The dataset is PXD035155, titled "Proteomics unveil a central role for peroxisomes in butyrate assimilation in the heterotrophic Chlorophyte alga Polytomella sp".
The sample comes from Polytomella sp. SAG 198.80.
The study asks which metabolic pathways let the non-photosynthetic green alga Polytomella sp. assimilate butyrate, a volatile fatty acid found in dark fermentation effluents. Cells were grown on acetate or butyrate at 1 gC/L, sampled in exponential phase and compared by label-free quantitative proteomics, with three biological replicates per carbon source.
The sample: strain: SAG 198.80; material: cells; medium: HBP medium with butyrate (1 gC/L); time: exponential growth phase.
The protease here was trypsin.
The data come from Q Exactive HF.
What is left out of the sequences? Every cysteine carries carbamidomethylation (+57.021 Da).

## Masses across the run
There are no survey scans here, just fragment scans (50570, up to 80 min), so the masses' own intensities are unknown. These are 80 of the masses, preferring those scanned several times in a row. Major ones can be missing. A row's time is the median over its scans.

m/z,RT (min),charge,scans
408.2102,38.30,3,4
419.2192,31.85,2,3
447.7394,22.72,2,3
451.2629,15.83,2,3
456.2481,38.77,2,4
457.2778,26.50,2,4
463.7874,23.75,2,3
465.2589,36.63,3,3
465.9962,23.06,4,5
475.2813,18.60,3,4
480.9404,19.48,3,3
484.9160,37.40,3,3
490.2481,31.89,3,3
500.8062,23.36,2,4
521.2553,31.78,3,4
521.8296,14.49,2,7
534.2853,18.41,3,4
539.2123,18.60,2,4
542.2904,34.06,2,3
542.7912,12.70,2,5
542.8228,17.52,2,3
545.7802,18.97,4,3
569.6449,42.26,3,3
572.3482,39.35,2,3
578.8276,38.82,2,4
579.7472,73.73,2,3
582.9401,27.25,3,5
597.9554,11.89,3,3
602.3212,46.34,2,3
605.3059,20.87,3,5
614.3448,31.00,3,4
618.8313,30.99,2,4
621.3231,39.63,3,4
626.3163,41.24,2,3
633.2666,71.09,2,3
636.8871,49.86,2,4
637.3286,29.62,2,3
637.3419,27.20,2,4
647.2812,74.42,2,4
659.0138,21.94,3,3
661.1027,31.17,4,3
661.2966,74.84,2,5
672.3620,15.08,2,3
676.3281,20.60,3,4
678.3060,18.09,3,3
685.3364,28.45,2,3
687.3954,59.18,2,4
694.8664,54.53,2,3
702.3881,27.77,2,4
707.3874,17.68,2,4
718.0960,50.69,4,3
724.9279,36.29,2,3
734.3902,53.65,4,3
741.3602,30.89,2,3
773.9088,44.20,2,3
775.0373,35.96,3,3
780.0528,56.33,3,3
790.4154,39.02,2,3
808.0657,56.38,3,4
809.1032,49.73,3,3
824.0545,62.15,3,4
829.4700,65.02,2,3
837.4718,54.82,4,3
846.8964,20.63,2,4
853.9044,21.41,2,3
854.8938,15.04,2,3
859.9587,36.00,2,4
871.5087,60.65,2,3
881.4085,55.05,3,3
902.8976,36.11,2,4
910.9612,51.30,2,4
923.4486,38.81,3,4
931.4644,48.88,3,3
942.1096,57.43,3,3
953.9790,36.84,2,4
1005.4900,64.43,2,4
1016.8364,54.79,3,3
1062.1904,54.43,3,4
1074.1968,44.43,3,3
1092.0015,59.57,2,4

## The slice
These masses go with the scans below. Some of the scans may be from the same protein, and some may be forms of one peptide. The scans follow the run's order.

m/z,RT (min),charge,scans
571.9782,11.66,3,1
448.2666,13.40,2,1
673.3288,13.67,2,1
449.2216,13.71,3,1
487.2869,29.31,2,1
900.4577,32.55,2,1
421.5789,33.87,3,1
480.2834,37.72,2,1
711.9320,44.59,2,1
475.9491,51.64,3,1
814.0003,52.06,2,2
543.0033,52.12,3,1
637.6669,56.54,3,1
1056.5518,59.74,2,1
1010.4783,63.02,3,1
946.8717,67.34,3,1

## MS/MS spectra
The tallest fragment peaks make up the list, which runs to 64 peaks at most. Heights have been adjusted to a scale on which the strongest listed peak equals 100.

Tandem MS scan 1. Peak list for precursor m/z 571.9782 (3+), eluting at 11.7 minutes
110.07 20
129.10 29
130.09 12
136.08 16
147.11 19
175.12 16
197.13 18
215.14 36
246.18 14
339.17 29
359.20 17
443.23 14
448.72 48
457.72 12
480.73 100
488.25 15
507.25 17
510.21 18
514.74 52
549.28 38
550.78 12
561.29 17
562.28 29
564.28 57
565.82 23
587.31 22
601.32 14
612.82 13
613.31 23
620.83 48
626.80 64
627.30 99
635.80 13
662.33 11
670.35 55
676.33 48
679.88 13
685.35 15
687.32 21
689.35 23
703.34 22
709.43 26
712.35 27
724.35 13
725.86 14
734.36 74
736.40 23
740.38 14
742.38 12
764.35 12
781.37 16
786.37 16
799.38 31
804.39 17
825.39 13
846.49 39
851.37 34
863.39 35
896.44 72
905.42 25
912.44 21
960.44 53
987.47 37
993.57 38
Leading candidate: ELNVQHFHHQVVVK
Probability correct: 99%
Peak identities: [(110.07, "imm. H"), (129.10, "y1-H2O"), (130.09, "y1-NH3"), (147.11, "y1"), (215.14, "a2"), (246.18, "y2"), (339.17, "b3-H2O"), (565.82, "y9^2"), (626.80, "b10-H2O^2"), (627.30, "b10-NH3^2"), (635.80, "b10^2"), (676.33, "b11-H2O^2"), (685.35, "b11^2"), (703.34, "b6-H2O"), (709.43, "y6"), (725.86, "b12-H2O^2"), (736.40, "y12^2"), (846.49, "y7"), (987.47, "b8-H2O"), (993.57, "y8")]

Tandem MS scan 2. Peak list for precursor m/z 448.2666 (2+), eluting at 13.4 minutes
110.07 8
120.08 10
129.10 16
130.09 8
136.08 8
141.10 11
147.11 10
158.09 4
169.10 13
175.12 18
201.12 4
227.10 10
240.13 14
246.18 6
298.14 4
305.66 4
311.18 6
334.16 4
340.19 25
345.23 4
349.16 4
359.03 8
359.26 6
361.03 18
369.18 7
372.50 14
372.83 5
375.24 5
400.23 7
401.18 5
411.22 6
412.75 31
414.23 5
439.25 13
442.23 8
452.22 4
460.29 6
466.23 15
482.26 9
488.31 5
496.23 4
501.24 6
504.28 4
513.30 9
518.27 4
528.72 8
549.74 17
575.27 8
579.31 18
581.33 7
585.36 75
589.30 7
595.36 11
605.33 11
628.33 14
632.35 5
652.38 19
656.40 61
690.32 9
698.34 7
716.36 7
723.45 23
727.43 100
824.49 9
Leading candidate: APAAPEIVK
Probability correct: 99%
Peak identities: [(129.10, "y1-H2O"), (130.09, "y1-NH3"), (141.10, "a2"), (147.11, "y1"), (169.10, "b2"), (227.10, "internal-PE"), (240.13, "b3"), (246.18, "y2"), (298.14, "internal-APE"), (340.19, "internal-PEI"), (359.26, "y3"), (369.18, "internal-AAPE"), (412.75, "y8^2"), (439.25, "internal-PEIV"), (466.23, "internal-PAAPE"), (488.31, "y4"), (579.31, "internal-PAAPEI"), (585.36, "y5"), (656.40, "y6"), (727.43, "y7"), (824.49, "y8")]

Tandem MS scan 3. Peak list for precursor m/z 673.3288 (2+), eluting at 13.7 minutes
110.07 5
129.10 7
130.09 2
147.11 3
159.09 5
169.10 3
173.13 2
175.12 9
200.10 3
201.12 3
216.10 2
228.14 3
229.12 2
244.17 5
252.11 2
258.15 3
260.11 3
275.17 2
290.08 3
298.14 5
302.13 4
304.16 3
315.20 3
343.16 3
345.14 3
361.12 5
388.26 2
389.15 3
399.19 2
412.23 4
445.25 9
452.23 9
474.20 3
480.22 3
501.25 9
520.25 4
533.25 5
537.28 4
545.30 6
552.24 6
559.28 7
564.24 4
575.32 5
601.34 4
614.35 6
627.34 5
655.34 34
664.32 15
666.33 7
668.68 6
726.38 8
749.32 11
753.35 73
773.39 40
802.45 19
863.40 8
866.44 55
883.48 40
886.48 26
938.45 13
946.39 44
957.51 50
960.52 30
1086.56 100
Leading candidate: LDNHISEASGFR
Probability correct: 99%
Peak identities: [(110.07, "imm. H"), (175.12, "y1"), (201.12, "a2"), (216.10, "internal-ASG"), (229.12, "b2"), (343.16, "b3"), (345.14, "internal-EASG"), (452.23, "a4"), (480.22, "b4"), (520.25, "y5-NH3"), (537.28, "y5"), (559.28, "y10^2"), (664.32, "precursor-H2O^2"), (753.35, "y7"), (863.40, "b8-NH3"), (866.44, "y8")]

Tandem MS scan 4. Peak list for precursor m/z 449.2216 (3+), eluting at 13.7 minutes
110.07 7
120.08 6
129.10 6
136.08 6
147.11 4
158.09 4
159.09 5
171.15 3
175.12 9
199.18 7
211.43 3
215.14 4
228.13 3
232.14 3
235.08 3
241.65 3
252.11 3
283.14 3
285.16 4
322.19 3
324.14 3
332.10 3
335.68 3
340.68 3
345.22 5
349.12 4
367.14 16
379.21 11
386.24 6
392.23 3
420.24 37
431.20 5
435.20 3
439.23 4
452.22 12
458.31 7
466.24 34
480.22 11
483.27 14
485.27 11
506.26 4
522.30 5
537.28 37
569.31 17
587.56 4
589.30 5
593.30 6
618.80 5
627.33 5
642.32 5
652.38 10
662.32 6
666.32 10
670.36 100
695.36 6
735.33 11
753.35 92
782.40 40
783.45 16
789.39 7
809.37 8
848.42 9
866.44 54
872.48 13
Same neutral mass as scan 3, in a different charge state and at about the same time. Shared peaks include that scan's b4, y1, y5, y7 and y8.
Leading candidate: LDNHISEASGFR
Probability correct: 99%
Peak identities: [(110.07, "imm. H"), (120.08, "imm. F"), (158.09, "y1-NH3"), (175.12, "y1"), (252.11, "internal-NH"), (322.19, "y2"), (340.68, "b6^2"), (367.14, "internal-DNH"), (379.21, "y3"), (452.22, "a4"), (466.24, "y4"), (480.22, "b4"), (537.28, "y5"), (593.30, "b5"), (662.32, "b6-H2O"), (666.32, "y6"), (753.35, "y7"), (809.37, "b7"), (848.42, "y8-H2O"), (866.44, "y8")]

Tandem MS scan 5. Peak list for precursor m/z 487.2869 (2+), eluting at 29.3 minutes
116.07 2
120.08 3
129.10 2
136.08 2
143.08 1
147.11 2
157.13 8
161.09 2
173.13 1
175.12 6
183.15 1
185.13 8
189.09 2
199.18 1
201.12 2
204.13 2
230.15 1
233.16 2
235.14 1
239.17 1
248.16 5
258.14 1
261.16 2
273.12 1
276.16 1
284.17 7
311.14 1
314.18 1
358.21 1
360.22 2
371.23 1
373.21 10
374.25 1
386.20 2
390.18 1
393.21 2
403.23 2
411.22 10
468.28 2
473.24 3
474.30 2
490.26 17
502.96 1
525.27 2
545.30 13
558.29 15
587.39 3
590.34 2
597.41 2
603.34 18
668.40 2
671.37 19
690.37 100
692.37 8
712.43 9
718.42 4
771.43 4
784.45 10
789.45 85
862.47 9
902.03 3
Leading candidate: ALVSLSLDR
Probability correct: 99%
Peak identities: [(157.13, "a2"), (173.13, "internal-SL-CO"), (175.12, "y1"), (185.13, "b2"), (201.12, "internal-SL"), (273.12, "y2-NH3"), (371.23, "b4"), (386.20, "y3-NH3"), (403.23, "y3"), (473.24, "y4-NH3"), (490.26, "y4"), (603.34, "y5"), (690.37, "y6"), (771.43, "y7-H2O"), (789.45, "y7")]

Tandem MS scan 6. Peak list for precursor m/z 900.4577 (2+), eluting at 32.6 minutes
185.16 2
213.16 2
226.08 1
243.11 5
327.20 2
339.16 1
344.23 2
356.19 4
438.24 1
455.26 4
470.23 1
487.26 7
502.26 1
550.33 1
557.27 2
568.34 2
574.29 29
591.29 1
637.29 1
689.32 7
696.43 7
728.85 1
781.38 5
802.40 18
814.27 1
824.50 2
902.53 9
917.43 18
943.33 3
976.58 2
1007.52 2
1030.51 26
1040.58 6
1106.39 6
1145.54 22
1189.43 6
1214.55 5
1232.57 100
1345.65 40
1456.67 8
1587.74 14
Leading candidate: VINQLSDLDLDSPGASR
Probability correct: 99%
Peak identities: [(185.16, "a2"), (213.16, "b2"), (243.11, "internal-NQ"), (327.20, "b3"), (356.19, "internal-INQ"), (438.24, "b4-NH3"), (455.26, "b4"), (470.23, "y5-NH3"), (487.26, "y5"), (550.33, "b5-H2O"), (557.27, "y6-NH3"), (568.34, "b5"), (574.29, "y6"), (689.32, "y7"), (728.85, "y14-NH3^2"), (802.40, "y8"), (917.43, "y9"), (1030.51, "y10"), (1145.54, "y11"), (1232.57, "y12"), (1345.65, "y13"), (1456.67, "y14-NH3"), (1587.74, "y15")]

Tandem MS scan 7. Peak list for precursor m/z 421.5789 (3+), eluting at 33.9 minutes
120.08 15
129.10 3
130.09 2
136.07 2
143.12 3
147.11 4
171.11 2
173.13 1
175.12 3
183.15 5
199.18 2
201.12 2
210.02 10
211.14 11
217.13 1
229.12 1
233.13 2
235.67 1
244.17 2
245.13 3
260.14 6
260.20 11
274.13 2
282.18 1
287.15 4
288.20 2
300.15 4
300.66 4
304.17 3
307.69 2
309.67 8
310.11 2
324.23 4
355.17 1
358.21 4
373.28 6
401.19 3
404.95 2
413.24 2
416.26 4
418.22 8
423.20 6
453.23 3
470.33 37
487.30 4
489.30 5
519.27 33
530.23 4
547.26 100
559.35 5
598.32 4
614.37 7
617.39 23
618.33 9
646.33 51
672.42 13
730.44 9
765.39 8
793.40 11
Leading candidate: FRNEVFPLLK
Probability correct: 99%
Peak identities: [(120.08, "imm. F"), (129.10, "y1-H2O"), (130.09, "y1-NH3"), (147.11, "y1"), (183.15, "internal-PL-CO"), (201.12, "internal-EV-CO"), (211.14, "internal-PL"), (217.13, "internal-FP-CO"), (229.12, "internal-EV"), (235.67, "y4^2"), (245.13, "internal-FP"), (260.20, "y2"), (274.13, "b4^2"), (287.15, "b2-NH3"), (304.17, "b2"), (324.23, "internal-PLL"), (358.21, "internal-FPL"), (373.28, "y3"), (401.19, "b3-NH3"), (418.22, "b3"), (470.33, "y4"), (519.27, "a4"), (530.23, "b4-NH3"), (547.26, "b4"), (617.39, "y5"), (646.33, "b5"), (793.40, "b6")]

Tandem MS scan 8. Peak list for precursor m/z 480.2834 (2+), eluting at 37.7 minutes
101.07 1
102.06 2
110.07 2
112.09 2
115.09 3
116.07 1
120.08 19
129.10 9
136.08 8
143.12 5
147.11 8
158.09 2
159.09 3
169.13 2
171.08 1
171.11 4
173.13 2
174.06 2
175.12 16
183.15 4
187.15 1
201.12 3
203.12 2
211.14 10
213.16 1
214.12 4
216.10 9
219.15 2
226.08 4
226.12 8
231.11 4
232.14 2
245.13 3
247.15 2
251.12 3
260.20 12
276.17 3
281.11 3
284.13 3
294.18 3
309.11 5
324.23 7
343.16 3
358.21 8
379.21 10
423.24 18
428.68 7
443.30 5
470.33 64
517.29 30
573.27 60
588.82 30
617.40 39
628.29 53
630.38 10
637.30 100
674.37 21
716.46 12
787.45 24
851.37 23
Against scan 7, this peptide measures about 303.16 Da lighter. Recurring here: scan 7's y1, y2, y4 and y5. Moved by the same mass: that scan's b5 to 343.16 (b3 here).
Leading candidate: NEVFPLLK
Probability correct: 98%
Peak identities: [(102.06, "imm. E"), (120.08, "imm. F"), (129.10, "y1-H2O"), (147.11, "y1"), (216.10, "a2"), (226.08, "b2-H2O"), (260.20, "y2"), (324.23, "internal-PLL"), (343.16, "b3"), (358.21, "internal-FPL"), (470.33, "y4"), (617.40, "y5"), (716.46, "y6")]

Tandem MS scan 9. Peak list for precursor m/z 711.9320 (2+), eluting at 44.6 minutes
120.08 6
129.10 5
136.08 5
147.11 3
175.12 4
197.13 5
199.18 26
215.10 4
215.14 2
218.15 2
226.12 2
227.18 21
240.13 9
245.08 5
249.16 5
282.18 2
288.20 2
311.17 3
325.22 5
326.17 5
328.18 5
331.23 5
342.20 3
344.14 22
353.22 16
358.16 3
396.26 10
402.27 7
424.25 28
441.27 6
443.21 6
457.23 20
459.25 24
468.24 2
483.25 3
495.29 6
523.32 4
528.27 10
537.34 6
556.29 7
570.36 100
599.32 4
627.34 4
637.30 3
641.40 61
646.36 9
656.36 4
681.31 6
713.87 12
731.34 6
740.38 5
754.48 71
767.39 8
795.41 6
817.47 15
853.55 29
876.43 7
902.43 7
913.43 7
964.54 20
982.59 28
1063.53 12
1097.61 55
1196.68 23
Leading candidate: LIVDEVLAPAALAK
Probability correct: 99%
Peak identities: [(129.10, "y1-H2O"), (147.11, "y1"), (199.18, "a2"), (215.10, "internal-VD"), (218.15, "y2"), (227.18, "b2"), (240.13, "internal-APA"), (245.08, "internal-DE"), (282.18, "internal-LAP"), (311.17, "internal-APAA"), (331.23, "y3"), (342.20, "internal-EVL"), (344.14, "internal-VDE"), (353.22, "internal-LAPA"), (402.27, "y4"), (424.25, "internal-PAALA"), (441.27, "b4"), (457.23, "internal-IVDE"), (570.36, "y6"), (641.40, "y7"), (754.48, "y8"), (853.55, "y9"), (982.59, "y10"), (1097.61, "y11"), (1196.68, "y12")]

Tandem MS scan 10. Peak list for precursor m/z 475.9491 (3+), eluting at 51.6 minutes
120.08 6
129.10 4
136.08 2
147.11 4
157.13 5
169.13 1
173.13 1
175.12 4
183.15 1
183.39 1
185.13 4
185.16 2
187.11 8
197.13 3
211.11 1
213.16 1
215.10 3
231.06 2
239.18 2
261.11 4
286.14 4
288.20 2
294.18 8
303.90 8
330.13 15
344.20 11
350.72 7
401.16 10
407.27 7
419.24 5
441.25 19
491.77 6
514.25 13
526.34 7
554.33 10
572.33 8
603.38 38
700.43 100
Leading candidate: AIVDDVIPPVFIK
Probability correct: 99%
Peak identities: [(120.08, "imm. F"), (129.10, "y1-H2O"), (147.11, "y1"), (157.13, "a2"), (169.13, "internal-PV-CO"), (185.13, "b2"), (185.16, "internal-IV-CO"), (187.11, "internal-VD-CO"), (197.13, "internal-PV"), (213.16, "internal-IV"), (215.10, "internal-VD"), (231.06, "internal-DD"), (294.18, "internal-PPV"), (330.13, "internal-VDD"), (344.20, "internal-PVF"), (350.72, "y6^2"), (407.27, "y3"), (441.25, "internal-PPVF"), (514.25, "b5"), (554.33, "internal-PPVFI"), (603.38, "y5"), (700.43, "y6")]

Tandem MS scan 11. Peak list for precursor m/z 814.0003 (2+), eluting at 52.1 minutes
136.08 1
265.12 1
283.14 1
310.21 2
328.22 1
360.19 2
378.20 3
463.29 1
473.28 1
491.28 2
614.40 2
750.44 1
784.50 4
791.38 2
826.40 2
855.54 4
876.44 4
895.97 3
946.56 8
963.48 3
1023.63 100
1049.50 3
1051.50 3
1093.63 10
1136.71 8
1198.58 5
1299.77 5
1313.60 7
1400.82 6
Leading candidate: ILTYLPAAGLGVAIVR
Probability correct: 90%
Peak identities: [(136.08, "imm. Y"), (265.12, "internal-TY"), (310.21, "b3-H2O"), (328.22, "b3"), (360.19, "internal-LTY-H2O"), (378.20, "internal-LTY"), (463.29, "a4"), (473.28, "b4-H2O"), (491.28, "b4"), (614.40, "y6"), (784.50, "y8"), (855.54, "y9"), (1023.63, "y11"), (1136.71, "y12"), (1299.77, "y13"), (1400.82, "y14")]

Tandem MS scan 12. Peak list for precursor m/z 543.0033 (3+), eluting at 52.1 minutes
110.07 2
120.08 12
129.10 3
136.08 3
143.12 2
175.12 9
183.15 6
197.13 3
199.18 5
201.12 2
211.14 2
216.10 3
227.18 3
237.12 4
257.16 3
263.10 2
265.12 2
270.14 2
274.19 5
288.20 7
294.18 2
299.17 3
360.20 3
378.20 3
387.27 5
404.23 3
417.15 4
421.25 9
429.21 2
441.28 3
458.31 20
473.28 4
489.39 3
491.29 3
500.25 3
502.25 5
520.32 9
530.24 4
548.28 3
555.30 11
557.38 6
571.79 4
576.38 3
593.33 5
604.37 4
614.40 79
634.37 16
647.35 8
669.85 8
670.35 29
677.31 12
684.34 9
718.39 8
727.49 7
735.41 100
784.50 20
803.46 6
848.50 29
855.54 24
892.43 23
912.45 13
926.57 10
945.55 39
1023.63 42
Same neutral mass as scan 11, at another charge and at about the same time. Recurring here: that scan's b4, y6, y8, y9 and y11.
Leading candidate: ILTYLPAAGLGVAIVR
Probability correct: 99%
Peak identities: [(136.08, "imm. Y"), (175.12, "y1"), (199.18, "a2"), (227.18, "b2"), (257.16, "y2-NH3"), (274.19, "y2"), (299.17, "internal-AGLG"), (378.20, "internal-LTY"), (387.27, "y3"), (441.28, "y4-NH3"), (458.31, "y4"), (473.28, "b4-H2O"), (491.29, "b4"), (557.38, "y5"), (604.37, "b5"), (614.40, "y6"), (727.49, "y7"), (784.50, "y8"), (855.54, "y9"), (926.57, "y10"), (1023.63, "y11")]

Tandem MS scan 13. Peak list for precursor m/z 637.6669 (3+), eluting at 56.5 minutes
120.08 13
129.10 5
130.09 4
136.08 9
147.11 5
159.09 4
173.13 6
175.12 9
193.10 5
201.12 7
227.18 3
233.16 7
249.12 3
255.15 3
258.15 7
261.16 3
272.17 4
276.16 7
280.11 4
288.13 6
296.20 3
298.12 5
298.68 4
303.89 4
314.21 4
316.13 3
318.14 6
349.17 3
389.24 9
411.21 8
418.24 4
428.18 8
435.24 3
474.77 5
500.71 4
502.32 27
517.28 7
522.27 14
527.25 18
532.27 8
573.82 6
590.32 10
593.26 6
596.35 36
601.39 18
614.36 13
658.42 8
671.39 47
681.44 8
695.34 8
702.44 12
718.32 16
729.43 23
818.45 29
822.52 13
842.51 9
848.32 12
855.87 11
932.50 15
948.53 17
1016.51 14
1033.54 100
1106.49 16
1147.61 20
Leading candidate: EWLSTFLTNFGPVKDR picked at isotope +1
Probability correct: 99%
Peak identities: [(120.08, "imm. F"), (159.09, "imm. W"), (173.13, "internal-LS-CO"), (175.12, "y1"), (201.12, "internal-LS"), (233.16, "internal-FL-CO"), (249.12, "internal-TF"), (261.16, "internal-FL"), (288.13, "a2"), (298.12, "b2-H2O"), (298.68, "y5-H2O^2"), (316.13, "b2"), (418.24, "y3"), (517.28, "y9^2"), (573.82, "y10^2"), (596.35, "y5-H2O"), (614.36, "y5"), (671.39, "y6"), (818.45, "y7"), (932.50, "y8"), (1016.51, "y9-NH3"), (1033.54, "y9")]

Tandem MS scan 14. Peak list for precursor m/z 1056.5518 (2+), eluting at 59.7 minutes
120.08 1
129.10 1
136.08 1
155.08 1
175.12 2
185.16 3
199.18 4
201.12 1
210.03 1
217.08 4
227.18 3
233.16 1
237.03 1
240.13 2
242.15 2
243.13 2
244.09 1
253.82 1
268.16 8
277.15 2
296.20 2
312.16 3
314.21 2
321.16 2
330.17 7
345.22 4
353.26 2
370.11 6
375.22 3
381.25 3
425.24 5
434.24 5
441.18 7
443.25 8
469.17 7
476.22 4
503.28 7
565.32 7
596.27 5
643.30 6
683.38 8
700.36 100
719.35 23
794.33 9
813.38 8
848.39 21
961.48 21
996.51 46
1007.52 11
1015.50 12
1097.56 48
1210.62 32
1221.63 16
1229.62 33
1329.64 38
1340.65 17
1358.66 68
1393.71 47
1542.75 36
Leading candidate: LISELYGDFILESEQIDK
Probability correct: 90%
Peak identities: [(120.08, "imm. F"), (129.10, "y1-H2O"), (136.08, "imm. Y"), (199.18, "a2"), (227.18, "b2"), (296.20, "b3-H2O"), (312.16, "internal-ISE-H2O"), (314.21, "b3"), (330.17, "internal-ISE"), (375.22, "y3"), (425.24, "b4-H2O"), (443.25, "b4"), (503.28, "y4"), (719.35, "y6"), (848.39, "y7"), (961.48, "y8"), (1221.63, "y10"), (1393.71, "b12")]

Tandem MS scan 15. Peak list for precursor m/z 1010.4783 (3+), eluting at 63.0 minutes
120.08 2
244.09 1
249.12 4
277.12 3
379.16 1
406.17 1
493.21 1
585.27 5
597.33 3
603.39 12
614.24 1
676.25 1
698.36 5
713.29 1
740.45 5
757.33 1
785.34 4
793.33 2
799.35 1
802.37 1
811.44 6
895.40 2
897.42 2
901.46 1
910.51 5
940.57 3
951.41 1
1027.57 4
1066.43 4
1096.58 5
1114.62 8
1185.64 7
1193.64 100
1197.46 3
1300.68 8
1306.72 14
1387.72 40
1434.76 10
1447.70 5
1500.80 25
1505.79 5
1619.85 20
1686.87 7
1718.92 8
Leading candidate: EFFSSDSGSDVANWLSDASSSLHPLFVK
Probability correct: 90%
Peak identities: [(120.08, "imm. F"), (249.12, "a2"), (277.12, "b2"), (406.17, "b3-H2O"), (493.21, "b4-H2O"), (603.39, "y5"), (713.29, "b6"), (740.45, "y6"), (940.57, "y8"), (1027.57, "y9"), (1114.62, "y10"), (1185.64, "y11"), (1300.68, "y12"), (1387.72, "y13"), (1500.80, "y14"), (1686.87, "y15")]

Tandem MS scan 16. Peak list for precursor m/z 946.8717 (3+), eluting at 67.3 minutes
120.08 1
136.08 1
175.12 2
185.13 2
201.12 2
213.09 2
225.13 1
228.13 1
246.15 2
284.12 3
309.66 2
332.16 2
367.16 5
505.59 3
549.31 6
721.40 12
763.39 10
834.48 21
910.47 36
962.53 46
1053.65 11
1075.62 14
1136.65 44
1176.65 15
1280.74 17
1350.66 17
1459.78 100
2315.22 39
Leading candidate: ALVEGLKDLLLDVPDATIQLSQFIAR
Probability correct: 90%
Peak identities: [(120.08, "imm. F"), (175.12, "y1"), (185.13, "b2"), (201.12, "internal-LS"), (213.09, "internal-PD"), (246.15, "y2"), (284.12, "internal-PDA"), (721.40, "y6"), (834.48, "y7"), (962.53, "y8"), (1075.62, "y9"), (1176.65, "y10"), (1280.74, "b12"), (1459.78, "y13")]

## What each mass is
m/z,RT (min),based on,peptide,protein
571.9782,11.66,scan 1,ELNVQHFHHQVVVK,MI domain-containing protein (A0A7S0VHJ9)
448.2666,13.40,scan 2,APAAPEIVK,acetyl-CoA carboxytransferase (A0A7S0YKQ0)
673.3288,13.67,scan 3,LDNHISEASGFR,MI domain-containing protein (A0A7S0VHJ9)
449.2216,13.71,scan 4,LDNHISEASGFR,MI domain-containing protein (A0A7S0VHJ9)
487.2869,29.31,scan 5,ALVSLSLDR,MI domain-containing protein (A0A7S0VHJ9)
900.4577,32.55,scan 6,VINQLSDLDLDSPGASR,MI domain-containing protein (A0A7S0VHJ9)
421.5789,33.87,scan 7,FRNEVFPLLK,MI domain-containing protein (A0A7S0VHJ9)
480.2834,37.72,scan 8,NEVFPLLK,MI domain-containing protein (A0A7S0VHJ9)
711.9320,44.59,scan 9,LIVDEVLAPAALAK,MI domain-containing protein (A0A7S0VHJ9)
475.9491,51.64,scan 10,AIVDDVIPPVFIK,MI domain-containing protein (A0A7S0VHJ9)
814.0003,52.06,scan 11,ILTYLPAAGLGVAIVR,MI domain-containing protein (A0A7S0VHJ9)
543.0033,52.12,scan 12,ILTYLPAAGLGVAIVR,MI domain-containing protein (A0A7S0VHJ9)
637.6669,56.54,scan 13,EWLSTFLTNFGPVKDR picked at isotope +1,acetyl-CoA carboxytransferase (A0A7S0YKQ0)
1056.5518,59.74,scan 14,LISELYGDFILESEQIDK,MI domain-containing protein (A0A7S0VHJ9)
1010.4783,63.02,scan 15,EFFSSDSGSDVANWLSDASSSLHPLFVK,MI domain-containing protein (A0A7S0VHJ9)
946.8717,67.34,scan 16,ALVEGLKDLLLDVPDATIQLSQFIAR,MI domain-containing protein (A0A7S0VHJ9)

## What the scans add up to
- Scans 1, 3, 4, 5, 6, 7, 8, 9, 10, 11, 12, 14, 15 and 16: 12 peptides of MI domain-containing protein (PPAR00522_LOCUS18291, A0A7S0VHJ9, Polytomella parva). These scans cover residues 35-46, 165-182, 186-224, 344-360, 362-371, 479-515, 573-602 and 657-670 of its 873 residues.
- Scans 2 and 13: 2 peptides of acetyl-CoA carboxytransferase (PPAR00522_LOCUS15319, A0A7S0YKQ0, Polytomella parva). These scans cover residues 46-54 and 64-79 of its 410 residues.